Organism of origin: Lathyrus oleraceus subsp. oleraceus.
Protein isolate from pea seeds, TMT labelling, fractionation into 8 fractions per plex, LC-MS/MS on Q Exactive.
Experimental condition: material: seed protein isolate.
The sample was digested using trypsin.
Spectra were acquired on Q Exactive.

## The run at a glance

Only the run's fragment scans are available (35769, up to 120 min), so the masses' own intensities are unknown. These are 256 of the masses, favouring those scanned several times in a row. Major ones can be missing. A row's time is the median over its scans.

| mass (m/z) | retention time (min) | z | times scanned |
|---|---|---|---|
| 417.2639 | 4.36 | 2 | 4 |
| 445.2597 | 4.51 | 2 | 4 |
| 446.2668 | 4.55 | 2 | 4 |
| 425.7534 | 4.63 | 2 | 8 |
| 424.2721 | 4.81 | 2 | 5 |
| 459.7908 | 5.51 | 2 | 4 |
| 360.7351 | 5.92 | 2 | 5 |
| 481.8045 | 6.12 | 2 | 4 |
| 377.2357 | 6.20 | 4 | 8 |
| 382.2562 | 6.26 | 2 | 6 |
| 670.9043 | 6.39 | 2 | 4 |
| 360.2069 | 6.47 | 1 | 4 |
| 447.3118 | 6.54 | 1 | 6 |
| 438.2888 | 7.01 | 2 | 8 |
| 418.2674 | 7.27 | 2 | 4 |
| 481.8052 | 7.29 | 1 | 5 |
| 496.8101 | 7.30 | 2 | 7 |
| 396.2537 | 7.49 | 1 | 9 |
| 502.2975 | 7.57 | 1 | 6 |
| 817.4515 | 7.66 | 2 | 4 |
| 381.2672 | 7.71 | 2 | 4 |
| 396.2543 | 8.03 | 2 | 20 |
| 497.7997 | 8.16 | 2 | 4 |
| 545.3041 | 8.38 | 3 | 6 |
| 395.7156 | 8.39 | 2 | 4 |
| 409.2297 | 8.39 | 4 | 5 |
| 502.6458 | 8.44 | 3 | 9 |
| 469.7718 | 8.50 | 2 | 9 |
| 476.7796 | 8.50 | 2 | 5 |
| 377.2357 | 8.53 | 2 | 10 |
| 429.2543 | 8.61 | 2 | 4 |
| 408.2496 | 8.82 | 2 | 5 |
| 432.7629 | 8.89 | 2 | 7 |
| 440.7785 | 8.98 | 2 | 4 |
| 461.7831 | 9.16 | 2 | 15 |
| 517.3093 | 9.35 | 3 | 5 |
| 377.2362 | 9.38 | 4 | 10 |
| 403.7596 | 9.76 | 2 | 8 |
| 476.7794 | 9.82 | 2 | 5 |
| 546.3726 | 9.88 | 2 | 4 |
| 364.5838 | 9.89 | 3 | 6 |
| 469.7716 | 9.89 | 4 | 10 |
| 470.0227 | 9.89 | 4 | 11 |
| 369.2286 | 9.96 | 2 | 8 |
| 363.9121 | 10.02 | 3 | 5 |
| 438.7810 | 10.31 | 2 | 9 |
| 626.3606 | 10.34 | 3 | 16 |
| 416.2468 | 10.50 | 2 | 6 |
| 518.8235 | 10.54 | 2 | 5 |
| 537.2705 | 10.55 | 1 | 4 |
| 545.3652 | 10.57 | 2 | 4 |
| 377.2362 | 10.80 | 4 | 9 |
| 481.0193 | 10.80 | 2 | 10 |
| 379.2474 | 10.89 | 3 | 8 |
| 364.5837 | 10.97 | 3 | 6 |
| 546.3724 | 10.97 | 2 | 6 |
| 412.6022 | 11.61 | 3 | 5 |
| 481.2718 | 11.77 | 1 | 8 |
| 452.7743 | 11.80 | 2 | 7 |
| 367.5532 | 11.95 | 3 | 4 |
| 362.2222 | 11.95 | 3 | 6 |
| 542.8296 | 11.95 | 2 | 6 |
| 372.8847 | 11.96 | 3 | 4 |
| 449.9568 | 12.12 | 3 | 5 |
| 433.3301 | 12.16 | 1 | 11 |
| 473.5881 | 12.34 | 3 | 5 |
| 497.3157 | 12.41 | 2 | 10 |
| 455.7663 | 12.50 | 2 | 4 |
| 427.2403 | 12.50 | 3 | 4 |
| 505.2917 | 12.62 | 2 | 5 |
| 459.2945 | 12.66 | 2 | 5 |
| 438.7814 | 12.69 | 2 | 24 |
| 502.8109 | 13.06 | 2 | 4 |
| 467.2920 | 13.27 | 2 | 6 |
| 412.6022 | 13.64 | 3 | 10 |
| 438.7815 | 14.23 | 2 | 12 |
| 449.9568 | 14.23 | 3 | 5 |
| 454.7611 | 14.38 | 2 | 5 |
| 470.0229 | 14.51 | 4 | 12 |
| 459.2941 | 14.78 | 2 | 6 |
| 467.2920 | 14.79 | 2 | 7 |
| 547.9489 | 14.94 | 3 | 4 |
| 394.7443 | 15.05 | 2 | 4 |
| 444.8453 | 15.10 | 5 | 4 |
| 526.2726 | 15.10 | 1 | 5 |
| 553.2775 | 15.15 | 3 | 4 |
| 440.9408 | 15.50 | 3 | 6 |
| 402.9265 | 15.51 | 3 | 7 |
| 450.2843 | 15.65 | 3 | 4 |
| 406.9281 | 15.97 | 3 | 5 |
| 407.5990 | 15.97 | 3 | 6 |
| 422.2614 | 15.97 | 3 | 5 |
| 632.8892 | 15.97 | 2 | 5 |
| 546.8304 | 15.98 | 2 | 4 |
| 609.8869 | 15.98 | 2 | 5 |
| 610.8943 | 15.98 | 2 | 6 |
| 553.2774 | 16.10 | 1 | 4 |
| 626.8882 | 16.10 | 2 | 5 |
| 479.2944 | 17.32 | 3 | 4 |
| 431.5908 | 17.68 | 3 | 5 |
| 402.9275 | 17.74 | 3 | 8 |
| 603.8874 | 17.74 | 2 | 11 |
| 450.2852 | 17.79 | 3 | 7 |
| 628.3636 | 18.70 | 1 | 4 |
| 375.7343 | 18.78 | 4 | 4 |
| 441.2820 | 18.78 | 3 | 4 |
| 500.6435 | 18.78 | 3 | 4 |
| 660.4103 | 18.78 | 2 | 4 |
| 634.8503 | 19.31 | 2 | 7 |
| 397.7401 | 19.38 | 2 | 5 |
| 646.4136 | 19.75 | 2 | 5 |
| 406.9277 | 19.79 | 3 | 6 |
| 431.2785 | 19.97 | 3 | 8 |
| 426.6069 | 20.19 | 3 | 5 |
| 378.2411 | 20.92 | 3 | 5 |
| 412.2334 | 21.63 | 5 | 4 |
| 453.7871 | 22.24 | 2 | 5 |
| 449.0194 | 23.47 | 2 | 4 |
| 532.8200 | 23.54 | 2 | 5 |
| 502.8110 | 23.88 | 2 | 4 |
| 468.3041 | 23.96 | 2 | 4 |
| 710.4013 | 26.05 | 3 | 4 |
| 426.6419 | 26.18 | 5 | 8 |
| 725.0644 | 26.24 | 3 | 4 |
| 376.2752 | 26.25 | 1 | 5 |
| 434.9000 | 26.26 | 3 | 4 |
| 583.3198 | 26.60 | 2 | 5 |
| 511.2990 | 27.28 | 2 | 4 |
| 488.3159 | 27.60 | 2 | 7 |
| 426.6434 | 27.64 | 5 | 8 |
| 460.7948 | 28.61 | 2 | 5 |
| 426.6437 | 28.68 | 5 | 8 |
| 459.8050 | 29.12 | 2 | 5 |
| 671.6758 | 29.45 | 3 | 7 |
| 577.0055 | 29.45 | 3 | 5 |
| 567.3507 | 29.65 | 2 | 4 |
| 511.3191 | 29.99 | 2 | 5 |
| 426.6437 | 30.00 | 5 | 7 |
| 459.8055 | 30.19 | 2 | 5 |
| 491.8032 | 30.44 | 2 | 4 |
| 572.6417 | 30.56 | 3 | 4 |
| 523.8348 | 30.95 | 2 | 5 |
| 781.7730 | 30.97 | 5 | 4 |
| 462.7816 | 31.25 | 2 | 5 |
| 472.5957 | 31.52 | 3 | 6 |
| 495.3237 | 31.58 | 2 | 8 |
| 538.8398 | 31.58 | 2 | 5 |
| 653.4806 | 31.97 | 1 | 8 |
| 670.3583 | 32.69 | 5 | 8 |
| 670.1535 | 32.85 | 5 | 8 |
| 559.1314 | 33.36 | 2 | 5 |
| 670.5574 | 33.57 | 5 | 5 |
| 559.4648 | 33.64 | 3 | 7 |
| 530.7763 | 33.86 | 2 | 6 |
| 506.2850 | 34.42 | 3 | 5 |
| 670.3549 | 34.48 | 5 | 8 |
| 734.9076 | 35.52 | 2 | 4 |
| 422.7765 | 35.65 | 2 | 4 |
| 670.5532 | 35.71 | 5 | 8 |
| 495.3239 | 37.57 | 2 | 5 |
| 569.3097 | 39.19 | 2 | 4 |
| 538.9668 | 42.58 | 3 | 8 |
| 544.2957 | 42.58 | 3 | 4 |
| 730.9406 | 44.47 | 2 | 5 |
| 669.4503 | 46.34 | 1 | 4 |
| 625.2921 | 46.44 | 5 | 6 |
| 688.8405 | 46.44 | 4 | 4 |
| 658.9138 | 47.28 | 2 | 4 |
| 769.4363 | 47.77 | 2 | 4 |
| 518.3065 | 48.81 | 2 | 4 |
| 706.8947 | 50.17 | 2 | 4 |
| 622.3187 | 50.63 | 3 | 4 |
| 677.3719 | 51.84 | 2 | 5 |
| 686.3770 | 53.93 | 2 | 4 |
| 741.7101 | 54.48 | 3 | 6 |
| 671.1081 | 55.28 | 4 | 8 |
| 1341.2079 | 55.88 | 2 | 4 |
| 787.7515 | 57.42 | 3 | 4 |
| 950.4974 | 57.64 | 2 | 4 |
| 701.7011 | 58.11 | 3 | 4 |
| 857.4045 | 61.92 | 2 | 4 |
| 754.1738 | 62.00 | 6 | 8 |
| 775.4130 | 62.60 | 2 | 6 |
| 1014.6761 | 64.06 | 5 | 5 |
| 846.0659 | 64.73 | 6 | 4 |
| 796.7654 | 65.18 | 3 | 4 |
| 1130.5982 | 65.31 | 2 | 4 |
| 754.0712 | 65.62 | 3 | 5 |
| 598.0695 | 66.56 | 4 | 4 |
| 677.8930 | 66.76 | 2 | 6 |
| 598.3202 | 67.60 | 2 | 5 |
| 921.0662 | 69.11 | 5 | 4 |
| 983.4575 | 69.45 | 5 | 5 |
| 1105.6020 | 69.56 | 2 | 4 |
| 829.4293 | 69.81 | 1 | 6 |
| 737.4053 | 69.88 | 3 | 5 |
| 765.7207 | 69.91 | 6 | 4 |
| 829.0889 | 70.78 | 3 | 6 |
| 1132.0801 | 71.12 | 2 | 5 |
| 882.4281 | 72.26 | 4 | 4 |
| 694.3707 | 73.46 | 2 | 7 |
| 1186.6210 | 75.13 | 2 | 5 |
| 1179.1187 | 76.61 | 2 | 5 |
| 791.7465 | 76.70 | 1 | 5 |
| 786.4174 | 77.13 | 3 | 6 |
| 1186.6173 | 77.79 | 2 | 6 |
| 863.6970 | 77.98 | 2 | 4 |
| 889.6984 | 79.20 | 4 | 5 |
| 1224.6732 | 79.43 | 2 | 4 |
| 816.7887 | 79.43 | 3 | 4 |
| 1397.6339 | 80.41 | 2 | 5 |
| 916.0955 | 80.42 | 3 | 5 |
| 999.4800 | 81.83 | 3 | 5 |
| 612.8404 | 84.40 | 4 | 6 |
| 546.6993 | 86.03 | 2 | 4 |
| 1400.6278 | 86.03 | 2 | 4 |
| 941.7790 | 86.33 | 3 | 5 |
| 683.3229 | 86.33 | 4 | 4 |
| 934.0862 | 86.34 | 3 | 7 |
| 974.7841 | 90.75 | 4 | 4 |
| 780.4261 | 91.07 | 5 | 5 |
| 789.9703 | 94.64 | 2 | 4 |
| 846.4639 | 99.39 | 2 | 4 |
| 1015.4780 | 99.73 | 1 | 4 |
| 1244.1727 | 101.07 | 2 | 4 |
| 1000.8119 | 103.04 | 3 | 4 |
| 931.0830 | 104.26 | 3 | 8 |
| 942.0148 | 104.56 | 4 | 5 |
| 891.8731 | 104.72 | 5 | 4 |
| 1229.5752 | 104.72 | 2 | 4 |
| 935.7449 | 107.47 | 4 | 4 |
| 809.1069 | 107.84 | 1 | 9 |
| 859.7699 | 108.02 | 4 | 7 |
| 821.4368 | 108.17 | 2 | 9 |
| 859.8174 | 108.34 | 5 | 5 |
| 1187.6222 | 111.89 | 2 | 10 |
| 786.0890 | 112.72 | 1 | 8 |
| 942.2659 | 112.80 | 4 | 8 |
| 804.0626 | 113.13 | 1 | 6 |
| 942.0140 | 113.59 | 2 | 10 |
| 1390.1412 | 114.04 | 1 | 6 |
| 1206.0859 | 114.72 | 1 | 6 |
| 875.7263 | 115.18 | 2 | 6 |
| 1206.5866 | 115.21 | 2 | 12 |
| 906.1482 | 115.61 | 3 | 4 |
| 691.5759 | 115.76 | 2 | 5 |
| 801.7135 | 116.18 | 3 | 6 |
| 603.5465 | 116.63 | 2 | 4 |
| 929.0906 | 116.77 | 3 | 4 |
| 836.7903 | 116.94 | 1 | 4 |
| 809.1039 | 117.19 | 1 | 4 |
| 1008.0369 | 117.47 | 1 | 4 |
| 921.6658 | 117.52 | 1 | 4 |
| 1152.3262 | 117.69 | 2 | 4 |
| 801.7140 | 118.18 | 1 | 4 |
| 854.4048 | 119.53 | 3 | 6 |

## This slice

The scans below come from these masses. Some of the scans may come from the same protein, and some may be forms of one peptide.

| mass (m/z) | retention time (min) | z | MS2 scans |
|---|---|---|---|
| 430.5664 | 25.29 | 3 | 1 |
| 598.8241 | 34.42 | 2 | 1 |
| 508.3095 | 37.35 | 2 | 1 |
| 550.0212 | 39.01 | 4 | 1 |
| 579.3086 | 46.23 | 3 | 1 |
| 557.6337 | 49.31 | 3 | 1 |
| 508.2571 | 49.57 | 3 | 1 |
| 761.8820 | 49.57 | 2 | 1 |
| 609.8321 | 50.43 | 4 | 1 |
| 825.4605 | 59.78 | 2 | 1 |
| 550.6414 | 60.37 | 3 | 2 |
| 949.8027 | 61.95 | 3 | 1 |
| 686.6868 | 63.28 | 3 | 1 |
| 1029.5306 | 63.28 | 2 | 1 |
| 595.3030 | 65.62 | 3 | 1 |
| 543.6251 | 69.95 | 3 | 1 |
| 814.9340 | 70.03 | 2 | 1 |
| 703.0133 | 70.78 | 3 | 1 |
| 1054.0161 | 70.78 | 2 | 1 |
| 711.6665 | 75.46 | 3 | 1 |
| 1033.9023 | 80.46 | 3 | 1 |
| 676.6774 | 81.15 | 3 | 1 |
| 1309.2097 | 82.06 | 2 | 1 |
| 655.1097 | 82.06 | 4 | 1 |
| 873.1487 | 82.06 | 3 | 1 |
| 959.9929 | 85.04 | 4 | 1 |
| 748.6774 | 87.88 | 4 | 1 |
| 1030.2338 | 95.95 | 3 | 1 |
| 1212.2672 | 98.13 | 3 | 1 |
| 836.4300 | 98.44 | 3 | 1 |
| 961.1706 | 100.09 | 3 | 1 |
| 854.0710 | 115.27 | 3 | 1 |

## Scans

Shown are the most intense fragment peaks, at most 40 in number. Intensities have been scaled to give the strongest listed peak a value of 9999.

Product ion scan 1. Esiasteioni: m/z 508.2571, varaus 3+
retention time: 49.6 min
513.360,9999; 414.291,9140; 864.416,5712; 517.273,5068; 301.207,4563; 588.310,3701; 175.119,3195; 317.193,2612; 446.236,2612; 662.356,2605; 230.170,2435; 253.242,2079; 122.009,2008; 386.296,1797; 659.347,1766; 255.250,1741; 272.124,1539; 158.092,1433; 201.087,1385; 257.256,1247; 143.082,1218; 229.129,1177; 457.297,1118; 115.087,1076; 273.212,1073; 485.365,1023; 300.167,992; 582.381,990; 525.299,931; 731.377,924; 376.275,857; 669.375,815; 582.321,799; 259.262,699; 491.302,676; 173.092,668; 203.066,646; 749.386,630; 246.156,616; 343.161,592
Best hit: [+229.1629]-AIVC[+45.9877]SDAAAEAAR (high)
Protein: Poly [ADP-ribose] polymerase (KIW84_074439, A0A9D4VTX5)
Fragment matches:
115.09	int(AA-CO)
143.08	int(AA)
158.09	y1-NH3
173.09	int(AE-CO)
175.12	y1
201.09	int(AE)
203.07	int(SD)
229.13	y2-NH3
230.17	cleaved tag
246.16	y2
272.12	int(AAE)
273.21	a1
300.17	y3-NH3
301.21	b1
317.19	y3
343.16	int(AAAE)
386.30	a2
414.29	b2
446.24	y4
485.37	a3
513.36	b3
517.27	y5
588.31	y6
659.35	y7
662.36	b4
731.38	b5-H2O
749.39	b5
864.42	b6

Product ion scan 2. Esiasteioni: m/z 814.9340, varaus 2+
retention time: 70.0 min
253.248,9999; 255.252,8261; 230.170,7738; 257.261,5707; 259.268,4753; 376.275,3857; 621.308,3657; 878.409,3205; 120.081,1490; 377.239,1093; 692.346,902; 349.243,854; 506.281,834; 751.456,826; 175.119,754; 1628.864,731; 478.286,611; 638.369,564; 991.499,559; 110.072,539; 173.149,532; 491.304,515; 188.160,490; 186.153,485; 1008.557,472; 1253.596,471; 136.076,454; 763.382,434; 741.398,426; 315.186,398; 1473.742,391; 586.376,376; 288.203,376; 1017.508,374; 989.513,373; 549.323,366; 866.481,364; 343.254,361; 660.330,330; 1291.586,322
Best hit: (+229.16)-FEDAADLFDK(+229.16) (very high)
Protein: Alpha-soluble NSF attachment protein (KIW84_053848, A0A9D4WW82)
Fragment matches:
120.08	immonium F
230.17	cleaved tag
349.24	a1
376.28	y1
377.24	b1
478.29	a2
491.30	y2
506.28	b2
621.31	b3
638.37	y3
692.35	b4
751.46	y4
763.38	b5
866.48	y5
878.41	b6
991.50	b7
1008.56	y7
1253.60	b9
1628.86	prec

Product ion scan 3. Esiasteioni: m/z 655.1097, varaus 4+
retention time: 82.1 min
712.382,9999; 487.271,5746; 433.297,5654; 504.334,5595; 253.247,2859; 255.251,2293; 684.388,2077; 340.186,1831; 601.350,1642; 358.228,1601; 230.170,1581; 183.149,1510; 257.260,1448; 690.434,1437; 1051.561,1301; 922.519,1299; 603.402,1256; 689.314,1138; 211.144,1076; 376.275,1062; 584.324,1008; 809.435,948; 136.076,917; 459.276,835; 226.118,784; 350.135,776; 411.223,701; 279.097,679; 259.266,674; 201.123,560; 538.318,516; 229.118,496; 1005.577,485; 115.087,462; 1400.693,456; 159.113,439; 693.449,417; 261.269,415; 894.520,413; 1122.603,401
Best hit: (+229.16)-QEPQPLEAYDLVSDLSVAGK(+229.16) (very high)
Protein: Poly [ADP-ribose] polymerase (KIW84_074439, A0A9D4VTX5)
Fragment matches:
136.08	immonium Y
183.15	int(PL-CO)
201.12	int(LS)
211.14	int(PL)
226.12	int(PQ)
229.12	int(DL)
230.17	cleaved tag
279.10	int(YD)
340.19	int(PLE)
350.14	int(AYD)
358.23	b1
376.28	y1
411.22	int(PLEA)
433.30	y2
459.28	a2
487.27	b2
504.33	y3
584.32	b3
603.40	y4
684.39	a4
689.31	int(PLEAYD)
690.43	y5
712.38	b4
809.44	b5
894.52	a6
922.52	b6
1005.58	y8
1051.56	b7
1122.60	b8
1400.69	b10

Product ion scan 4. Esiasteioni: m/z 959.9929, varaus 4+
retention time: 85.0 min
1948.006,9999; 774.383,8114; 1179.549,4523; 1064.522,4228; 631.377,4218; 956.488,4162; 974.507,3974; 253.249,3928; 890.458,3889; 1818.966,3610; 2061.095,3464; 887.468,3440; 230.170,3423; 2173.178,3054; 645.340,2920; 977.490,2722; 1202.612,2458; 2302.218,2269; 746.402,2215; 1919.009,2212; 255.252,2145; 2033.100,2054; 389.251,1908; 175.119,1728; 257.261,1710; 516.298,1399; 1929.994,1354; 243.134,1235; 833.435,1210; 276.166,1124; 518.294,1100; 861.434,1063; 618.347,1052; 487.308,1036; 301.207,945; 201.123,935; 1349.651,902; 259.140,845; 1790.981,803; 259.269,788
Best hit: (+229.16)-ATNEELSLDQMK(+229.16)EILEANGLDSSGSDLEITR (very high)
Protein: Poly [ADP-ribose] polymerase (KIW84_074439, A0A9D4VTX5)
Fragment matches:
175.12	y1
201.12	int(LS)
230.17	cleaved tag
243.13	int(EL)
259.14	y2-NH3
276.17	y2
301.21	b1
389.25	y3
487.31	int(K(+229.16)E)
516.30	b3
518.29	y4
618.35	int(MK(+229.16)E)
631.38	y5
645.34	b4
746.40	y6
774.38	b5
833.44	y7
887.47	b6
890.46	y8
956.49	b7-H2O
974.51	b7
977.49	y9
1064.52	y10
1179.55	y11
1202.61	b9
1349.65	y13
1790.98	a12
1818.97	b12
1929.99	b13-H2O
1948.01	b13
2033.10	a14
2061.10	b14

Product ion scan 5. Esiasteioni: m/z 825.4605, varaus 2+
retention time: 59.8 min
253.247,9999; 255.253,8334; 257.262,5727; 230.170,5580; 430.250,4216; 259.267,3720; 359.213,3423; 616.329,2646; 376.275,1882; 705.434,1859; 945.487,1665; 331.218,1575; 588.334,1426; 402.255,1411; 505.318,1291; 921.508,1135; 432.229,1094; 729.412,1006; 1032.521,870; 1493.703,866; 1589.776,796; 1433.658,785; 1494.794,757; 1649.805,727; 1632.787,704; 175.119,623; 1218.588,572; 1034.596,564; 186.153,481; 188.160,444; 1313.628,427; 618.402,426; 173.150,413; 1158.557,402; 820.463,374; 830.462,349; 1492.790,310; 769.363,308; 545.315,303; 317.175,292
Best hit: (+229.16)-EAWLTDSIEK(+229.16) (very high)
Protein: Poly [ADP-ribose] polymerase (KIW84_074439, A0A9D4VTX5)
Fragment matches:
230.17	cleaved tag
331.22	a1
359.21	b1
376.28	y1
402.26	a2
430.25	b2
505.32	y2
588.33	a3
616.33	b3
618.40	y3
705.43	y4
729.41	b4
820.46	y5
830.46	b5
921.51	y6
945.49	b6
1032.52	b7
1034.60	y7

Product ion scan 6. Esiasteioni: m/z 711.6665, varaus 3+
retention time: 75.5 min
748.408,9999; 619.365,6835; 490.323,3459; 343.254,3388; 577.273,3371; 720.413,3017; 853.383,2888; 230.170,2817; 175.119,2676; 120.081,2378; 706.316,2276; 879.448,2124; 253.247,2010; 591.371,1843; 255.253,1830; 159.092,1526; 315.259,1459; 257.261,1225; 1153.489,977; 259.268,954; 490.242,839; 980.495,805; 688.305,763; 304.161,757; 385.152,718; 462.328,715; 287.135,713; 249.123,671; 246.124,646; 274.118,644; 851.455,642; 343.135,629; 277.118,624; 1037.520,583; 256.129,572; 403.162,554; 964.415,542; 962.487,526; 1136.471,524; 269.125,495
Best hit: (+229.16)-LFEEMTGNEFESWER (very high)
Protein: Poly [ADP-ribose] polymerase (KIW84_074439, A0A9D4VTX5)
Fragment matches:
120.08	immonium F
159.09	immonium W
175.12	y1
230.17	cleaved tag
246.12	int(SW-CO)
249.12	int(FE-CO)
274.12	int(SW)
277.12	int(FE)
287.14	y2-NH3
304.16	y2
315.26	a1
343.25	b1
385.15	int(ESW-H2O)
403.16	int(ESW)
462.33	a2
490.24	y3
490.32	b2
577.27	y4
591.37	a3
619.37	b3
688.31	y5-H2O
706.32	y5
720.41	a4
748.41	b4
851.46	a5
853.38	y6
879.45	b5
962.49	b6-H2O
964.42	y7-H2O
980.50	b6
1037.52	b7
1136.47	y9-NH3
1153.49	y9

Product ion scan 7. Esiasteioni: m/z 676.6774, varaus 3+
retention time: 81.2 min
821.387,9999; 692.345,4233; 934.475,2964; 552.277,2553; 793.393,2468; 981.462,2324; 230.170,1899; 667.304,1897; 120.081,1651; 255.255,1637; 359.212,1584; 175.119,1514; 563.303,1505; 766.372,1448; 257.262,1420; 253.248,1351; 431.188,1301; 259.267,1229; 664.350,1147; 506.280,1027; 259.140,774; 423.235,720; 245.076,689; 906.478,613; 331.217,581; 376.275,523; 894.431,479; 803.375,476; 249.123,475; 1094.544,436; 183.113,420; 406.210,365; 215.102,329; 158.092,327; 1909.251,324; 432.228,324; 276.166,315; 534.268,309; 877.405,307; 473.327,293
Best hit: (+229.16)-EFGEELLSQVDEFTR (very high)
Protein: glutathione transferase (KIW84_061882, A0A9D4W5S9)
Fragment matches:
120.08	immonium F
158.09	y1-NH3
175.12	y1
215.10	int(VD)
230.17	cleaved tag
245.08	int(DE)
249.12	int(FT)
259.14	y2-NH3
276.17	y2
331.22	a1
359.21	b1
406.21	y3-NH3
423.24	y3
506.28	b2
534.27	y4-H2O
552.28	y4
563.30	b3
664.35	a4
667.30	y5
692.35	b4
766.37	y6
793.39	a5
803.38	b5-H2O
821.39	b5
877.41	y7-NH3
894.43	y7
906.48	a6
934.48	b6
981.46	y8
1094.54	y9

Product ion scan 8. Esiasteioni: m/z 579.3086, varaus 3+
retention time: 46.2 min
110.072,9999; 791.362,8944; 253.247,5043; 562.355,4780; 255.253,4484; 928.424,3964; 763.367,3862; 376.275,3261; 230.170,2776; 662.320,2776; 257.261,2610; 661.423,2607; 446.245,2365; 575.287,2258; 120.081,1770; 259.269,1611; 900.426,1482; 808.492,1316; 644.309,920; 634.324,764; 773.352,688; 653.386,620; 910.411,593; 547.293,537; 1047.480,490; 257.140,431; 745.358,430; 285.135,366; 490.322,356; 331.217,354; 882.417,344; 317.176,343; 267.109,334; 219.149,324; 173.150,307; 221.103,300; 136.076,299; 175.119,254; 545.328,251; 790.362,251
Best hit: (+229.16)-TDESEHFVWK(+229.16) (very high)
Protein: Poly [ADP-ribose] polymerase (KIW84_074439, A0A9D4VTX5)
Fragment matches:
110.07	immonium H
120.08	immonium F
230.17	cleaved tag
257.14	int(HF-CO)
267.11	int(EH)
285.14	int(HF)
331.22	b1
376.28	y1
446.25	b2
545.33	y2-NH3
547.29	a3
562.36	y2
575.29	b3
634.32	a4
644.31	b4-H2O
661.42	y3
662.32	b4
763.37	a5
773.35	b5-H2O
791.36	b5
808.49	y4
900.43	a6
910.41	b6-H2O
928.42	b6

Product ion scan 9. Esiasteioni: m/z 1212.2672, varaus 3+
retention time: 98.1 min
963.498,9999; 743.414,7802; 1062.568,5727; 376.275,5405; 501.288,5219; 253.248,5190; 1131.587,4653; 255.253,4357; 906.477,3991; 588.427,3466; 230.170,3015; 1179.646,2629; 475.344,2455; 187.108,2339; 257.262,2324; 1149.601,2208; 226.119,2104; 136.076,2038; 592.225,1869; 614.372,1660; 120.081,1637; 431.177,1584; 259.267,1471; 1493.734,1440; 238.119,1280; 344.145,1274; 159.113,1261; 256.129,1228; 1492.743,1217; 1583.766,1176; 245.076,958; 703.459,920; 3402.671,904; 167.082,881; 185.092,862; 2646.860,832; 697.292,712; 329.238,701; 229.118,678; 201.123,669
Best hit: [+229.1629]-VGDIEYGVSVEDIFAVEPSAC[+45.9877]PSYEDIVK[+229.1629] (high)
Protein: Poly [ADP-ribose] polymerase (KIW84_074439, A0A9D4VTX5)
Fragment matches:
120.08	immonium F
136.08	immonium Y
159.11	int(VS-CO)
167.08	int(PS-H2O)
185.09	int(PS)
187.11	int(VS)
201.12	int(DI-CO)
229.12	int(DI)
230.17	cleaved tag
238.12	int(PSA-H2O)
245.08	int(ED)
256.13	int(PSA)
329.24	b1
344.15	int(VED)
376.28	y1
431.18	int(SVED)
475.34	y2
501.29	b3
588.43	y3
592.23	int(PSYED)
614.37	b4
703.46	y4
743.41	b5
906.48	b6
963.50	b7
1062.57	b8
1131.59	b9-H2O
1149.60	b9
1179.65	y8
1492.74	b12
1493.73	b12 13C
1583.77	y12

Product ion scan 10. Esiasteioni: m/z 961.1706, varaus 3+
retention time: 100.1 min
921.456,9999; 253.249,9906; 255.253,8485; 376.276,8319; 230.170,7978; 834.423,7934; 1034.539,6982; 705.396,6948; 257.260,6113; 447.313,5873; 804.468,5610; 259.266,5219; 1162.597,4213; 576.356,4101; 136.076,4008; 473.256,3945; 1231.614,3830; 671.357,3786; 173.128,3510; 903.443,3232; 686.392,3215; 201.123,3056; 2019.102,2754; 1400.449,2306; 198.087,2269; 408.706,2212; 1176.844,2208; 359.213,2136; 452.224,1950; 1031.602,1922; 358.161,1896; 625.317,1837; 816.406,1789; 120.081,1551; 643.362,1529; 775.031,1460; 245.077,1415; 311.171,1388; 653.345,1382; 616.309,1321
Best hit: (+229.16)-ENPTYSLQSIEDIMNIVEEAK(+229.16) (very high)
Protein: non-specific serine/threonine protein kinase (KIW84_015862, A0A9D5BRF2)
Fragment matches:
136.08	immonium Y
173.13	int(SL-CO)
201.12	int(SL)
230.17	cleaved tag
245.08	int(ED)
358.16	int(IED)
359.21	b1
376.28	y1
447.31	y2
473.26	b2
576.36	y3
643.36	a4
653.35	b4-H2O
671.36	b4
705.40	y4
804.47	y5
816.41	b5-H2O
834.42	b5
903.44	b6-H2O
921.46	b6
1031.60	y7
1034.54	b7
1162.60	b8
1231.61	b9-H2O

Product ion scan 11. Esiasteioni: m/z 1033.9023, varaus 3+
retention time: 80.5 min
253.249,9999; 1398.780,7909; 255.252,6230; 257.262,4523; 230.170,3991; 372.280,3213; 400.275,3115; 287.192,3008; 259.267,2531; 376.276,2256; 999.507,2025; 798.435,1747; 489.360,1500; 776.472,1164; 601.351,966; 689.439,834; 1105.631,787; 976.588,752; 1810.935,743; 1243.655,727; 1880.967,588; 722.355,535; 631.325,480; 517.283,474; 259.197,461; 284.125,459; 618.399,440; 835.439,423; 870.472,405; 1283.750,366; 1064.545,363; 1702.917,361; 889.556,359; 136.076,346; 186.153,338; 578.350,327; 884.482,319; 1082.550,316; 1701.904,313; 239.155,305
Best hit: (+229.16)-GIPWDK(+229.16)QDPGEEAIESLSAELK(+229.16) (very high)
Protein: Poly [ADP-ribose] polymerase (KIW84_074439, A0A9D4VTX5)
Fragment matches:
230.17	cleaved tag
259.20	a1
284.13	int(PGE)
287.19	b1
372.28	a2
376.28	y1
400.28	b2
489.36	y2
578.35	b6++
601.35	y9-NH3++
618.40	y3
689.44	y4
776.47	y5
798.44	b5
884.48	int(PWDK(+229.16)Q)
889.56	y6
976.59	y7
999.51	int(PWDK(+229.16)QD)
1105.63	y8
1283.75	b7
1398.78	b8
1701.90	y14
1702.92	y14 13C
1810.94	b12

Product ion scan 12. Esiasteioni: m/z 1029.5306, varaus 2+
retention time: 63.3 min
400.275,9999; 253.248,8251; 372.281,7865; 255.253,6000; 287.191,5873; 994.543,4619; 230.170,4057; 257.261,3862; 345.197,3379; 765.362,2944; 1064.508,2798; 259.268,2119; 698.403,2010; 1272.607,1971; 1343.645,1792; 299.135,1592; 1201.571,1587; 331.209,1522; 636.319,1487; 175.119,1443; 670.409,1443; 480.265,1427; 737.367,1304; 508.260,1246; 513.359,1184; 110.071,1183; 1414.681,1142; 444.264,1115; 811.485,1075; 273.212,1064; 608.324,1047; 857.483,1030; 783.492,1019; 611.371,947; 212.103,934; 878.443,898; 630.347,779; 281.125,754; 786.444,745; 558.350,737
Best hit: (+229.16)-DYQEIADHAAAALEGVR (very high)
Protein: Poly [ADP-ribose] polymerase (KIW84_074439, A0A9D4VTX5)
Fragment matches:
110.07	immonium H
175.12	y1
230.17	cleaved tag
331.21	y3
345.20	b1
480.27	a2
508.26	b2
608.32	a3
636.32	b3
737.37	a4
765.36	b4
786.44	y8
857.48	y9
878.44	b5
994.54	y10
1064.51	b7
1201.57	b8
1272.61	b9
1343.65	b10
1414.68	b11

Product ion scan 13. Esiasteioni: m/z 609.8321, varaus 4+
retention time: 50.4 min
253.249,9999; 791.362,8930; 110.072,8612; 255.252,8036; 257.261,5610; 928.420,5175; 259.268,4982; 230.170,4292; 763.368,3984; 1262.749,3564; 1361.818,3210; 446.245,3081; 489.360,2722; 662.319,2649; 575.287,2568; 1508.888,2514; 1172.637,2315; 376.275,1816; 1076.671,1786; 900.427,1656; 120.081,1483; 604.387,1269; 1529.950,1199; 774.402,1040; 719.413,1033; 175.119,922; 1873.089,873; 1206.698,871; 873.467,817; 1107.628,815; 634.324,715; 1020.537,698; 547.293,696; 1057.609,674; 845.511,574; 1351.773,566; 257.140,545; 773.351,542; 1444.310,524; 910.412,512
Relative to scan 8, the neutral mass is about 700.40 Da heavier. Recurring here: scan 8's b2, b3, b4, b5, b6 and y1. Moved by the same mass: scan 8's y2 to 1262.75 (y6 here), y3 to 1361.82 (y7 here), y4 to 1508.89 (y8 here).
Best hit: (+229.16)-TDESEHFVWK(+229.16)DDIK(+229.16) (very high)
Protein: Poly [ADP-ribose] polymerase (KIW84_074439, A0A9D4VTX5)
Fragment matches:
110.07	immonium H
120.08	immonium F
230.17	cleaved tag
376.28	y1
446.25	b2
489.36	y2
547.29	a3
575.29	b3
604.39	y3
634.32	a4
662.32	b4
719.41	y4
763.37	a5
773.35	b5-H2O
774.40	int(WK(+229.16)DD)
791.36	b5
900.43	a6
910.41	b6-H2O
928.42	b6
1076.67	y5
1262.75	y6
1361.82	y7
1508.89	y8

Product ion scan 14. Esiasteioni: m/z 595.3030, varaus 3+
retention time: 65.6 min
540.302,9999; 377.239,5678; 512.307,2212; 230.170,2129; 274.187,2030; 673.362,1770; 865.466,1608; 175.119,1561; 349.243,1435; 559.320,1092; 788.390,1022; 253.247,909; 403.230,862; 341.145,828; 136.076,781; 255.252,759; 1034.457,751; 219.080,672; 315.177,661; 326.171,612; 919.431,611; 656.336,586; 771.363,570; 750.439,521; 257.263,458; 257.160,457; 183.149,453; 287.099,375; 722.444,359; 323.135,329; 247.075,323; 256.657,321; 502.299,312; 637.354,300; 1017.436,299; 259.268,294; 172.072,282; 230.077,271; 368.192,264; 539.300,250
Best hit: (+229.16)-FYPIDMDNGVEVR (very high)
Protein: Poly [ADP-ribose] polymerase (KIW84_074439, A0A9D4VTX5)
Fragment matches:
136.08	immonium Y
172.07	int(NG)
175.12	y1
219.08	int(DM-CO)
230.08	int(DN)
230.17	cleaved tag
247.08	int(DM)
257.16	y2-NH3
274.19	y2
287.10	int(DNG)
326.17	int(PID)
349.24	a1
377.24	b1
403.23	y3
502.30	y4
512.31	a2
540.30	b2
559.32	y5
637.35	b3
656.34	y6-NH3
673.36	y6
722.44	a4
750.44	b4
771.36	y7-NH3
788.39	y7
865.47	b5
919.43	y8
1017.44	y9-NH3
1034.46	y9

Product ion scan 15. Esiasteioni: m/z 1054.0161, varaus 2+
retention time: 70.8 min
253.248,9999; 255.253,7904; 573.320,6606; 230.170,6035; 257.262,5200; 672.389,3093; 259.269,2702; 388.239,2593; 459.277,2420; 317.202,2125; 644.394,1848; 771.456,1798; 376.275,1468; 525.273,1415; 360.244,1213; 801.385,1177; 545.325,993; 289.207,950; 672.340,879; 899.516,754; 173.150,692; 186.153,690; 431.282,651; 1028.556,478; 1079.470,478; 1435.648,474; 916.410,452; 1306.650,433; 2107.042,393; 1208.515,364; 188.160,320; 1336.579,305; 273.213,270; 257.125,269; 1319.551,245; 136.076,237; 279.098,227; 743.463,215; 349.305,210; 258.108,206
Best hit: [+229.1629]-SAANVVQEYDEFC[+45.9877]K[+229.1629] (high)
Protein: Poly [ADP-ribose] polymerase (KIW84_074439, A0A9D4VTX5)
Fragment matches:
136.08	immonium Y
230.17	cleaved tag
257.13	int(AAN)
258.11	int(QE)
279.10	int(YD)
289.21	a1
317.20	b1
360.24	a2
376.28	y1
388.24	b2
431.28	a3
459.28	b3
525.27	y2
545.33	a4
573.32	b4
644.39	a5
672.34	y3
672.39	b5
743.46	a6
771.46	b6
801.39	y4
899.52	b7
916.41	y5
1028.56	b8
1079.47	y6
1208.52	y7
1306.65	b10
1319.55	y8-NH3
1336.58	y8
1435.65	y9

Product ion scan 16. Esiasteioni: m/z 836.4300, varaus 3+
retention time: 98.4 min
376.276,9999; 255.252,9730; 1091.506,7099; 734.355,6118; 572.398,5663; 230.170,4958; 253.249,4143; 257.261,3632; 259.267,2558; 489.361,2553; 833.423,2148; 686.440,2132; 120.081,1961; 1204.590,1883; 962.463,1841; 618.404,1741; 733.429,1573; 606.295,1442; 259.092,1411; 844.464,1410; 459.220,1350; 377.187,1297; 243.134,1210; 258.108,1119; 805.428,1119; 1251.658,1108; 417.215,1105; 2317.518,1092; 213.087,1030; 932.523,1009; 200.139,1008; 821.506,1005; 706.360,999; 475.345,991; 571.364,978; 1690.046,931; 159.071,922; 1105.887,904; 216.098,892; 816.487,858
Best hit: [+229.1629]-LGC[+45.9877]GQVEELIEEAQDELK[+229.1629] (high)
Protein: Uncharacterized protein (KIW84_058251, A0A9D5AP42)
Fragment matches:
230.17	cleaved tag
243.13	int(EL)
259.09	int(EE)
376.28	y1
489.36	y2
606.30	b4
618.40	y3
706.36	a5
733.43	y4
734.36	b5
805.43	a6
833.42	b6
844.46	y5-NH3
932.52	y6
962.46	b7
1091.51	b8
1204.59	b9

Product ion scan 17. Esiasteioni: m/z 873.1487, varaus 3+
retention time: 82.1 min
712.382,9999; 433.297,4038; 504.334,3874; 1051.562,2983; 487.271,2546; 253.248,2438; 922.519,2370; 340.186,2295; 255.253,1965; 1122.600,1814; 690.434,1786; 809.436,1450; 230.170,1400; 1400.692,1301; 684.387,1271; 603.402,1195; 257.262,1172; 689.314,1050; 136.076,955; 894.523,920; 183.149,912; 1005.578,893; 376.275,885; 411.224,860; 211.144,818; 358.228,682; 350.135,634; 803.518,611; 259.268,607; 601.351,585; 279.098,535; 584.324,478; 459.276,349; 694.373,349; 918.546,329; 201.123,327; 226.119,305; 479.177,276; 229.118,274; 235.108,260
The same neutral mass as scan 3, in a different charge state and at about the same time. Recurring here: that scan's b8, b10, y1, y2, y3, y4, y5 and y8.
Best hit: (+229.16)-QEPQPLEAYDLVSDLSVAGK(+229.16) (high)
Protein: Poly [ADP-ribose] polymerase (KIW84_074439, A0A9D4VTX5)
Fragment matches:
136.08	immonium Y
183.15	int(PL-CO)
201.12	int(LS)
211.14	int(PL)
226.12	int(PQ)
229.12	int(DL)
230.17	cleaved tag
235.11	int(AY)
279.10	int(YD)
340.19	int(PLE)
350.14	int(AYD)
358.23	b1
376.28	y1
411.22	int(PLEA)
433.30	y2
459.28	a2
479.18	int(EAYD)
487.27	b2
504.33	y3
584.32	b3
603.40	y4
684.39	a4
689.31	int(PLEAYD)
690.43	y5
694.37	b4-H2O
712.38	b4
803.52	y6
809.44	b5
894.52	a6
918.55	y7
922.52	b6
1005.58	y8
1051.56	b7
1122.60	b8
1400.69	b10

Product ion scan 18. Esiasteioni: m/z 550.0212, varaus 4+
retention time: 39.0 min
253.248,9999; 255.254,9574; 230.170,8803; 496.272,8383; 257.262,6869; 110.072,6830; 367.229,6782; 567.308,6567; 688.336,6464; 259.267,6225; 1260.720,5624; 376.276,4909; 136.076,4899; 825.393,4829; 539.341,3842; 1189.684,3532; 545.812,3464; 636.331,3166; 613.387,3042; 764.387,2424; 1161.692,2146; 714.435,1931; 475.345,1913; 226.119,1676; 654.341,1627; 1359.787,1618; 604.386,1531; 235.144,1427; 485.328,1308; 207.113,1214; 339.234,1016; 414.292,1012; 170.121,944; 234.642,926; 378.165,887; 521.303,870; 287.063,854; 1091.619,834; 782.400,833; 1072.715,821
Best hit: [+229.1629]-HEASQAYVDAAHC[+45.9877]YK[+229.1629] (high)
Protein: Alpha-soluble NSF attachment protein (KIW84_053848, A0A9D4WW82)
Fragment matches:
110.07	immonium H
136.08	immonium Y
230.17	cleaved tag
287.06	int(HC[+45.9877])
339.23	a1
367.23	b1
376.28	y1
378.17	int(YVD)
496.27	b2
539.34	y2
567.31	b3
636.33	b4-H2O
654.34	b4
688.34	y3
764.39	b5-H2O
782.40	b5
825.39	y4

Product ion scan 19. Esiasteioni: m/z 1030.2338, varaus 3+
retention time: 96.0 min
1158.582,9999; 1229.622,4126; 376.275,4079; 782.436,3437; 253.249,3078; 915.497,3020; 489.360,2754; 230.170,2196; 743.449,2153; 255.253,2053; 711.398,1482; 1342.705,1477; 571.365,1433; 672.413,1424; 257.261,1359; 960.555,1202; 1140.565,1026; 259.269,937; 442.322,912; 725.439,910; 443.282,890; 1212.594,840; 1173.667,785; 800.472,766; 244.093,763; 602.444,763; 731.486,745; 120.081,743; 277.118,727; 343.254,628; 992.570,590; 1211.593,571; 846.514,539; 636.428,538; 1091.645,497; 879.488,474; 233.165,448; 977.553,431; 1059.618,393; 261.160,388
Best hit: (+229.16)-IVETAGDNEALLFEALNVNDEILK(+229.16) (very high)
Protein: TOM1-like protein 2 (KIW84_025524, A0A9D4YIG7)
Fragment matches:
120.08	immonium F
230.17	cleaved tag
233.17	int(LF-CO)
244.09	int(NE)
261.16	int(LF)
277.12	int(FE)
343.25	b1
376.28	y1
442.32	b2
489.36	y2
571.37	b3
602.44	y3
672.41	b4
725.44	b5-H2O
731.49	y4
743.45	b5
800.47	b6
846.51	y5
915.50	b7
960.56	y6
1059.62	y7
1140.57	b9-H2O
1158.58	b9
1173.67	y8
1212.59	b10-NH3
1229.62	b10
1342.71	b11

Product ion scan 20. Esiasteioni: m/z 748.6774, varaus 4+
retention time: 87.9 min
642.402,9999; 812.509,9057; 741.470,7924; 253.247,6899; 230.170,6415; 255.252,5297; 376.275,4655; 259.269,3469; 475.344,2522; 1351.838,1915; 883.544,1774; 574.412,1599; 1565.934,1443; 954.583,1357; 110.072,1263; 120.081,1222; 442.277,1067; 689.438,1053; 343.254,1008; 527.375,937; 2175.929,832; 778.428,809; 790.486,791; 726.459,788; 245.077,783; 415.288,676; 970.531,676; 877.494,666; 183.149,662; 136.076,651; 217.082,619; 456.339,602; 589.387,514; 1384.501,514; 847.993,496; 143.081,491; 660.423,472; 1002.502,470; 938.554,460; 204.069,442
Best hit: (+229.16)-LLADVAAAVDEEDVGK(+229.16)FTDVVK(+229.16) (very high)
Protein: Alpha-soluble NSF attachment protein (KIW84_053848, A0A9D4WW82)
Fragment matches:
120.08	immonium F
143.08	int(AA)
217.08	int(TD)
230.17	cleaved tag
245.08	int(DE)
343.25	b1
376.28	y1
415.29	int(GK(+229.16))
456.34	b2
475.34	y2
527.38	b3
574.41	y3
642.40	b4
689.44	y4
741.47	b5
790.49	y5
812.51	b6
847.99	y11++
883.54	b7
954.58	b8
1351.84	y8
1565.93	y10

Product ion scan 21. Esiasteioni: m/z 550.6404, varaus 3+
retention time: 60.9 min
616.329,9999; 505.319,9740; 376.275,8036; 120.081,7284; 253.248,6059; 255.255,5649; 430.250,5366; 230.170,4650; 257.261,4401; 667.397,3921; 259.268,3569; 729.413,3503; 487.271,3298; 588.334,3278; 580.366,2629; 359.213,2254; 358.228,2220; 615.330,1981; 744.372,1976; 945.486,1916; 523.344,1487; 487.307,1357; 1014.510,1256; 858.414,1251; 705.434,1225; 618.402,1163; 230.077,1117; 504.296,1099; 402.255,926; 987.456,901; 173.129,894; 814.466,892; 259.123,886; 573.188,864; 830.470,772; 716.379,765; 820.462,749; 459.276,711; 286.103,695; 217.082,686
The same neutral mass as scan 5, at another charge. The peaks in common include that scan's b3, b4, b6, y1, y2, y3, y4 and y5.
Best hit: (+229.16)-EAWLTDSIEK(+229.16) (high)
Protein: Poly [ADP-ribose] polymerase (KIW84_074439, A0A9D4VTX5)
Fragment matches:
217.08	int(TD)
230.17	cleaved tag
359.21	b1
376.28	y1
402.26	a2
430.25	b2
487.31	y2-H2O
505.32	y2
588.33	a3
616.33	b3
618.40	y3
705.43	y4
729.41	b4
820.46	y5
945.49	b6
1014.51	b7-H2O

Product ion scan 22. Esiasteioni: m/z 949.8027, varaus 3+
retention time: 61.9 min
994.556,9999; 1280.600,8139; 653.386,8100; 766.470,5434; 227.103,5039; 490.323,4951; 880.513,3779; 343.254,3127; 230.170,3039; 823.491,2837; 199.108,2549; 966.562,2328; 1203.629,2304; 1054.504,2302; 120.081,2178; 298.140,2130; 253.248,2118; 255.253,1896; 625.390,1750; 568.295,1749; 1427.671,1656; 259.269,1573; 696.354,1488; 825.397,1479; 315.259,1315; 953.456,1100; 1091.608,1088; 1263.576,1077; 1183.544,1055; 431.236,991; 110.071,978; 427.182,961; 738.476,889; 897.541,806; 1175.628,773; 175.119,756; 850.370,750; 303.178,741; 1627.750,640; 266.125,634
Best hit: no reliable match

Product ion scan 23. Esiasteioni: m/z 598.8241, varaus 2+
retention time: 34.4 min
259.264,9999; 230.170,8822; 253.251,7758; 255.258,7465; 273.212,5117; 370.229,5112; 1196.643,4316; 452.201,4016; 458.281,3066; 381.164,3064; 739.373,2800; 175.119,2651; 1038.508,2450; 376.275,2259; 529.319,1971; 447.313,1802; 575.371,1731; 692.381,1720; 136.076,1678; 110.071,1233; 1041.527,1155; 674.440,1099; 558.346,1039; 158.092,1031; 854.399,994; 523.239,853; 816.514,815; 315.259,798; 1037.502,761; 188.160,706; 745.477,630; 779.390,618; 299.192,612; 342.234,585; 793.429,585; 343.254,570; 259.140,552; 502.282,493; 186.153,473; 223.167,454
Best hit: (+229.16)-IDAYTQTR (high)
Protein: glutathione transferase (KIW84_061882, A0A9D4W5S9)
Fragment matches:
136.08	immonium Y
158.09	y1-NH3
175.12	y1
230.17	cleaved tag
259.14	y2-NH3
315.26	a1
343.25	b1
458.28	b2
529.32	b3
692.38	b4
739.37	y6
793.43	b5
854.40	y7
1196.64	prec

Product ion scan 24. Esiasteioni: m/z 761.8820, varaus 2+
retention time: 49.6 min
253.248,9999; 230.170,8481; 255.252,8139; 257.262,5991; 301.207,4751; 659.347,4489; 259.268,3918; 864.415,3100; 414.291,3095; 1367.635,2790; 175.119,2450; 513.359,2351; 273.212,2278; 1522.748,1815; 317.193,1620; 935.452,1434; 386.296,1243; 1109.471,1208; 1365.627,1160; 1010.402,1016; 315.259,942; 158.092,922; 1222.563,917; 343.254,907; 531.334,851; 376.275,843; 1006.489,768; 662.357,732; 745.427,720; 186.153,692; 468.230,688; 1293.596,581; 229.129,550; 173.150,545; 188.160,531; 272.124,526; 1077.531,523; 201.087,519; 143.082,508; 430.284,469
Same neutral mass as scan 1, in a different charge state and at about the same time. The peaks in common include scan 1's b1, b2, b3, b4, b6, y1, y3 and y7.
Best hit: [+229.1629]-AIVC[+45.9877]SDAAAEAAR (high)
Protein: Poly [ADP-ribose] polymerase (KIW84_074439, A0A9D4VTX5)
Fragment matches:
158.09	y1-NH3
175.12	y1
229.13	y2-NH3
230.17	cleaved tag
272.12	int(AAE)
273.21	a1
301.21	b1
317.19	y3
386.30	a2
414.29	b2
513.36	b3
659.35	y7
662.36	b4
864.42	b6
935.45	b7
1006.49	b8
1010.40	y10
1077.53	b9
1109.47	y11
1222.56	y12
1522.75	prec

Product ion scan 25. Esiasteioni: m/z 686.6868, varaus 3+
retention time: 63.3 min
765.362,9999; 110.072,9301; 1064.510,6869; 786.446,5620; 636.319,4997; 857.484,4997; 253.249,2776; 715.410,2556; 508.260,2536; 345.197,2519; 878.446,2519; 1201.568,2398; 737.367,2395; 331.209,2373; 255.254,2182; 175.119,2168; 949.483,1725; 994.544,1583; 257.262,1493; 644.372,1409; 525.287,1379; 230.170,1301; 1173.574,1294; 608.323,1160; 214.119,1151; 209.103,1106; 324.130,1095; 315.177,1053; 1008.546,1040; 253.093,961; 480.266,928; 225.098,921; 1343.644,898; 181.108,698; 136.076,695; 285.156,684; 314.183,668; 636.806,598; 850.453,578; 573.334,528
The same neutral mass as scan 12, in a different charge state and at about the same time. Recurring here: that scan's b7, b8, b10, y1, y3, y8, y9 and y10.
Best hit: (+229.16)-DYQEIADHAAAALEGVR (very high)
Protein: Poly [ADP-ribose] polymerase (KIW84_074439, A0A9D4VTX5)
Fragment matches:
110.07	immonium H
136.08	immonium Y
175.12	y1
181.11	int(HA-CO)
209.10	int(HA)
214.12	int(AAA)
225.10	int(DH-CO)
230.17	cleaved tag
253.09	int(DH)
285.16	int(AAAA)
314.18	y3-NH3
324.13	int(ADH)
331.21	y3
345.20	b1
480.27	a2
508.26	b2
573.33	y5
608.32	a3
636.32	b3
636.81	b9++
644.37	y6
715.41	y7
737.37	a4
765.36	b4
786.45	y8
850.45	a5
857.48	y9
878.45	b5
949.48	b6
994.54	y10
1064.51	b7
1173.57	a8
1201.57	b8
1343.64	b10

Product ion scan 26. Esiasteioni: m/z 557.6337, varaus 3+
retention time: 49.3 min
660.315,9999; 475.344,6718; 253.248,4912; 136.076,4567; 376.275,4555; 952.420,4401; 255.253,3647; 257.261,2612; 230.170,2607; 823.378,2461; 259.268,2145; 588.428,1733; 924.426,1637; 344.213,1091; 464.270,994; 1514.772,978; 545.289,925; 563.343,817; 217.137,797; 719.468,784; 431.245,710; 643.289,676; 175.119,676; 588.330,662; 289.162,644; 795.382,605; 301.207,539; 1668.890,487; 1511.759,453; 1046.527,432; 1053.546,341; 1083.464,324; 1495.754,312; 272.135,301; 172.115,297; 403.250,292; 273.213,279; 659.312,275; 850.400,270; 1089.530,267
Best hit: (+229.16)-NSNDYEMIVK(+229.16) (very high)
Protein: Poly [ADP-ribose] polymerase (KIW84_074439, A0A9D4VTX5)
Fragment matches:
136.08	immonium Y
230.17	cleaved tag
344.21	b1
376.28	y1
403.25	a2
431.25	b2
475.34	y2
545.29	b3
588.43	y3
643.29	b4-NH3
660.32	b4
719.47	y4
795.38	a5
823.38	b5
924.43	a6
952.42	b6
1083.46	b7

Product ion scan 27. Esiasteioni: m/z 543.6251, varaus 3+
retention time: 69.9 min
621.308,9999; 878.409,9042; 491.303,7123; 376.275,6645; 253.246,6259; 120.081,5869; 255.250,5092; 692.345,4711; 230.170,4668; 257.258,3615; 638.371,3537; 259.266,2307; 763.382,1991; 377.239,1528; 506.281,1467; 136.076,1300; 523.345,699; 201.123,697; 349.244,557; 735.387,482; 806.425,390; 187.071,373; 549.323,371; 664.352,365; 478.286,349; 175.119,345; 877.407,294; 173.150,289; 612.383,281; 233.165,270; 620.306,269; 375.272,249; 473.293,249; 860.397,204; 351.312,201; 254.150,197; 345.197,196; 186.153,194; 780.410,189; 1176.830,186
Same neutral mass as scan 2, at another charge and at about the same time. Recurring here: scan 2's b2, b3, b4, b5, b6, y1, y2 and y3.
Best hit: (+229.16)-FEDAADLFDK(+229.16) (very high)
Protein: Alpha-soluble NSF attachment protein (KIW84_053848, A0A9D4WW82)
Fragment matches:
120.08	immonium F
187.07	int(DA)
230.17	cleaved tag
349.24	a1
376.28	y1
377.24	b1
473.29	y2-H2O
478.29	a2
491.30	y2
506.28	b2
621.31	b3
638.37	y3
664.35	a4
692.35	b4
735.39	a5
763.38	b5
860.40	b6-H2O
878.41	b6

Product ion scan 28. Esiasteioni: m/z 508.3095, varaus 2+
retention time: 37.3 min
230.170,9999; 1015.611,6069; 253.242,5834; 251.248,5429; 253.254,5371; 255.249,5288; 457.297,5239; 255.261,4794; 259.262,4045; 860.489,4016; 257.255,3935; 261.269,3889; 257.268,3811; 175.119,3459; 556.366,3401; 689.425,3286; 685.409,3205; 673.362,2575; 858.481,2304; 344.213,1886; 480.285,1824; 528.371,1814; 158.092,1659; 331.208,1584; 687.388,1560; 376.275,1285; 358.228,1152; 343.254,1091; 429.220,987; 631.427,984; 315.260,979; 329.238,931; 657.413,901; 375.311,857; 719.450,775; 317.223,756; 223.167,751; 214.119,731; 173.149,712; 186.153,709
Best hit: (+229.16)-IGGVEVGR (very high)
Protein: TOM1-like protein 2 (KIW84_025524, A0A9D4YIG7)
Fragment matches:
158.09	y1-NH3
175.12	y1
214.12	int(GGV)
230.17	cleaved tag
315.26	a1
331.21	y3
343.25	b1
457.30	b3
528.37	a4
556.37	b4
657.41	a5
673.36	y7
685.41	b5
1015.61	prec

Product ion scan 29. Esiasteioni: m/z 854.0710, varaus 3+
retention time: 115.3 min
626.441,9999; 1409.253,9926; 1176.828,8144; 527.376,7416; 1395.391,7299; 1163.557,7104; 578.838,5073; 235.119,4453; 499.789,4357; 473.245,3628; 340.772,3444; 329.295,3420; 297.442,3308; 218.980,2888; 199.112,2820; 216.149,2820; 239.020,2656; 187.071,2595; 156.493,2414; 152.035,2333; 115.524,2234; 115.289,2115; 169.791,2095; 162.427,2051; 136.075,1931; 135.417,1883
Best hit: not identified

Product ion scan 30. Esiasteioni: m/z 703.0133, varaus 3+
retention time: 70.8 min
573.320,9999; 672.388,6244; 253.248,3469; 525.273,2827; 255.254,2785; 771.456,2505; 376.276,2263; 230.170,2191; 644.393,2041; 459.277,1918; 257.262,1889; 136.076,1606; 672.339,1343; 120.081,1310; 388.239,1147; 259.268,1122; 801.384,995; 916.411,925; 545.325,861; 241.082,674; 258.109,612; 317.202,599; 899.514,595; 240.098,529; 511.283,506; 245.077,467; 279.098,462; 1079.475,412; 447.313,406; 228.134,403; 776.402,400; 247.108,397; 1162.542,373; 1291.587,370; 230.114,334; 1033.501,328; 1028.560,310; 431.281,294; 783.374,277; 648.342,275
Same neutral mass as scan 15, in a different charge state and at about the same time. Recurring here: that scan's b7, b8, y1, y2, y3, y4, y5 and y6.
Best hit: [+229.1629]-SAANVVQEYDEFC[+45.9877]K[+229.1629] (high)
Protein: Poly [ADP-ribose] polymerase (KIW84_074439, A0A9D4VTX5)
Fragment matches:
120.08	immonium F
136.08	immonium Y
228.13	int(VQ)
230.11	int(QE-CO)
230.17	cleaved tag
240.10	int(QE-H2O)
245.08	int(DE)
258.11	int(QE)
279.10	int(YD)
317.20	b1
376.28	y1
388.24	b2
431.28	a3
459.28	b3
525.27	y2
545.33	a4
573.32	b4
644.39	a5
672.34	y3
672.39	b5
771.46	b6
783.37	y4-H2O
801.38	y4
899.51	b7
916.41	y5
1028.56	b8
1079.48	y6

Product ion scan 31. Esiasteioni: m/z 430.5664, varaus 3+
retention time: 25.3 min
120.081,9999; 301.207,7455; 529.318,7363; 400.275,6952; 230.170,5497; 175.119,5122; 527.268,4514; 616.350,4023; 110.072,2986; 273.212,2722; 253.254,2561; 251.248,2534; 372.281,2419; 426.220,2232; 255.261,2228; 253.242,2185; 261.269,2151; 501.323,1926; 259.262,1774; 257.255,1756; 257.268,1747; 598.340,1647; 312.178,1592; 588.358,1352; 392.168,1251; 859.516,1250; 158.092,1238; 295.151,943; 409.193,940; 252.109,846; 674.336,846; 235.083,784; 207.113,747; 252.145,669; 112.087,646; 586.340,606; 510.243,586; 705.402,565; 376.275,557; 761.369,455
Best hit: (+229.16)-AVESFTNHR (very high)
Protein: Uncharacterized protein (KIW84_058251, A0A9D5AP42)
Fragment matches:
110.07	immonium H
112.09	immonium R-NH3
120.08	immonium F
158.09	y1-NH3
175.12	y1
230.17	cleaved tag
252.11	int(NH)
273.21	a1
295.15	y2-NH3
301.21	b1
312.18	y2
372.28	a2
400.28	b2
409.19	y3-NH3
426.22	y3
501.32	a3
510.24	y4-NH3
527.27	y4
529.32	b3
588.36	a4
598.34	b4-H2O
616.35	b4
674.34	y5
761.37	y6

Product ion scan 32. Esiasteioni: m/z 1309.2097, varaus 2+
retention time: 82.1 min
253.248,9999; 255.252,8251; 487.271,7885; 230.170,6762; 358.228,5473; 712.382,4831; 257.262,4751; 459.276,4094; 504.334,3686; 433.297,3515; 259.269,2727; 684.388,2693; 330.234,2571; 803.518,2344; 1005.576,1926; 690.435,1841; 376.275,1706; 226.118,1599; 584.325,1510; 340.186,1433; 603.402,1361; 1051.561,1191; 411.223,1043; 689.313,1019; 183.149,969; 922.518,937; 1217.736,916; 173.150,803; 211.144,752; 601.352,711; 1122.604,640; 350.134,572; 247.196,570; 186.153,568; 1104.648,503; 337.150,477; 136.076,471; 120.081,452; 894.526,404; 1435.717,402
Same neutral mass as scan 3, at another charge and at about the same time. Recurring here: that scan's b7, b8, y1, y2, y3, y4, y5 and y8.
Best hit: (+229.16)-QEPQPLEAYDLVSDLSVAGK(+229.16) (very high)
Protein: Poly [ADP-ribose] polymerase (KIW84_074439, A0A9D4VTX5)
Fragment matches:
136.08	immonium Y
183.15	int(PL-CO)
211.14	int(PL)
226.12	int(PQ)
230.17	cleaved tag
330.23	a1
340.19	int(PLE)
350.13	int(AYD)
358.23	b1
376.28	y1
411.22	int(PLEA)
433.30	y2
459.28	a2
487.27	b2
504.33	y3
584.33	b3
603.40	y4
684.39	a4
689.31	int(PLEAYD)
690.44	y5
712.38	b4
803.52	y6
894.53	a6
922.52	b6
1005.58	y8
1051.56	b7
1104.65	y9
1122.60	b8
1217.74	y10

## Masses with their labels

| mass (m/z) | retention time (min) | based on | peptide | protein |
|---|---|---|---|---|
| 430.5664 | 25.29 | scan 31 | (+229.16)-AVESFTNHR | Uncharacterized protein (A0A9D5AP42) |
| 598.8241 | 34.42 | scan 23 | (+229.16)-IDAYTQTR | glutathione transferase (A0A9D4W5S9) |
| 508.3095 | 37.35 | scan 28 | (+229.16)-IGGVEVGR | TOM1-like protein 2 (A0A9D4YIG7) |
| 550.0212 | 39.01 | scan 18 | [+229.1629]-HEASQAYVDAAHC[+45.9877]YK[+229.1629] | Alpha-soluble NSF attachment protein (A0A9D4WW82) |
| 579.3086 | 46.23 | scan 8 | (+229.16)-TDESEHFVWK(+229.16) | Poly [ADP-ribose] polymerase (A0A9D4VTX5) |
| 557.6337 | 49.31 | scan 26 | (+229.16)-NSNDYEMIVK(+229.16) | Poly [ADP-ribose] polymerase (A0A9D4VTX5) |
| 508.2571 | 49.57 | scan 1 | [+229.1629]-AIVC[+45.9877]SDAAAEAAR | Poly [ADP-ribose] polymerase (A0A9D4VTX5) |
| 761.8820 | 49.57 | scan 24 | [+229.1629]-AIVC[+45.9877]SDAAAEAAR | Poly [ADP-ribose] polymerase (A0A9D4VTX5) |
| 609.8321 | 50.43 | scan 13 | (+229.16)-TDESEHFVWK(+229.16)DDIK(+229.16) | Poly [ADP-ribose] polymerase (A0A9D4VTX5) |
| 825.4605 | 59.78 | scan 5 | (+229.16)-EAWLTDSIEK(+229.16) | Poly [ADP-ribose] polymerase (A0A9D4VTX5) |
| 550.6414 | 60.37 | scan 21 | (+229.16)-EAWLTDSIEK(+229.16) | Poly [ADP-ribose] polymerase (A0A9D4VTX5) |
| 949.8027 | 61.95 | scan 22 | unassigned | - |
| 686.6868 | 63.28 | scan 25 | (+229.16)-DYQEIADHAAAALEGVR | Poly [ADP-ribose] polymerase (A0A9D4VTX5) |
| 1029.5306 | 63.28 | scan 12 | (+229.16)-DYQEIADHAAAALEGVR | Poly [ADP-ribose] polymerase (A0A9D4VTX5) |
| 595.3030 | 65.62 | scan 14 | (+229.16)-FYPIDMDNGVEVR | Poly [ADP-ribose] polymerase (A0A9D4VTX5) |
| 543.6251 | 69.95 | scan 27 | (+229.16)-FEDAADLFDK(+229.16) | Alpha-soluble NSF attachment protein (A0A9D4WW82) |
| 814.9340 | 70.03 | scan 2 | (+229.16)-FEDAADLFDK(+229.16) | Alpha-soluble NSF attachment protein (A0A9D4WW82) |
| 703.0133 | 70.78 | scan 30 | [+229.1629]-SAANVVQEYDEFC[+45.9877]K[+229.1629] | Poly [ADP-ribose] polymerase (A0A9D4VTX5) |
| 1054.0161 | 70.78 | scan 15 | [+229.1629]-SAANVVQEYDEFC[+45.9877]K[+229.1629] | Poly [ADP-ribose] polymerase (A0A9D4VTX5) |
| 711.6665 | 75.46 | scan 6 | (+229.16)-LFEEMTGNEFESWER | Poly [ADP-ribose] polymerase (A0A9D4VTX5) |
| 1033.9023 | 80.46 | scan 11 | (+229.16)-GIPWDK(+229.16)QDPGEEAIESLSAELK(+229.16) | Poly [ADP-ribose] polymerase (A0A9D4VTX5) |
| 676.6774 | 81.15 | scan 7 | (+229.16)-EFGEELLSQVDEFTR | glutathione transferase (A0A9D4W5S9) |
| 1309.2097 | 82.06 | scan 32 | (+229.16)-QEPQPLEAYDLVSDLSVAGK(+229.16) | Poly [ADP-ribose] polymerase (A0A9D4VTX5) |
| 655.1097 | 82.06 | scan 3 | (+229.16)-QEPQPLEAYDLVSDLSVAGK(+229.16) | Poly [ADP-ribose] polymerase (A0A9D4VTX5) |
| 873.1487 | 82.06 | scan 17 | (+229.16)-QEPQPLEAYDLVSDLSVAGK(+229.16) | Poly [ADP-ribose] polymerase (A0A9D4VTX5) |
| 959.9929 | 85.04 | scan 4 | (+229.16)-ATNEELSLDQMK(+229.16)EILEANGLDSSGSDLEITR | Poly [ADP-ribose] polymerase (A0A9D4VTX5) |
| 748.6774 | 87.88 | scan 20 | (+229.16)-LLADVAAAVDEEDVGK(+229.16)FTDVVK(+229.16) | Alpha-soluble NSF attachment protein (A0A9D4WW82) |
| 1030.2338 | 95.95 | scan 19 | (+229.16)-IVETAGDNEALLFEALNVNDEILK(+229.16) | TOM1-like protein 2 (A0A9D4YIG7) |
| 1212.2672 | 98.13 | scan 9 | [+229.1629]-VGDIEYGVSVEDIFAVEPSAC[+45.9877]PSYEDIVK[+229.1629] | Poly [ADP-ribose] polymerase (A0A9D4VTX5) |
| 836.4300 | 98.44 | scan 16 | [+229.1629]-LGC[+45.9877]GQVEELIEEAQDELK[+229.1629] | Uncharacterized protein (A0A9D5AP42) |
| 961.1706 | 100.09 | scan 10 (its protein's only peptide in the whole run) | (+229.16)-ENPTYSLQSIEDIMNIVEEAK(+229.16) | non-specific serine/threonine protein kinase (A0A9D5BRF2) (rests on one peptide) |
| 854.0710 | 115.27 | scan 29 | unassigned | - |

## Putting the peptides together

- Scans 1, 3, 4, 5, 6, 8, 9, 11, 12, 13, 14, 15, 17, 21, 24, 25, 26, 30 and 32: 13 peptides of Poly [ADP-ribose] polymerase (KIW84_074439, A0A9D4VTX5). These scans cover residues 54-98, 255-306, 398-412, 423-435, 543-559, 597-606, 617-645, 686-698 and 750-763 of its 813 residues.
- Scans 2, 18, 20 and 27: 3 peptides of Alpha-soluble NSF attachment protein (KIW84_053848, A0A9D4WW82). These scans cover residues 29-38, 70-84 and 234-255 of its 289 residues.
- Scans 7 and 23: 2 peptides of glutathione transferase (KIW84_061882, A0A9D4W5S9). These scans cover residues 117-131 and 212-219 of its 237 residues.
- Scans 16 and 31: 2 peptides of Uncharacterized protein (KIW84_058251, A0A9D5AP42). These scans cover residues 56-64 and 81-98 of its 182 residues.
- Scans 19 and 28: 2 peptides of TOM1-like protein 2 (KIW84_025524, A0A9D4YIG7). These scans cover residues 18-25 and 278-301 of its 399 residues.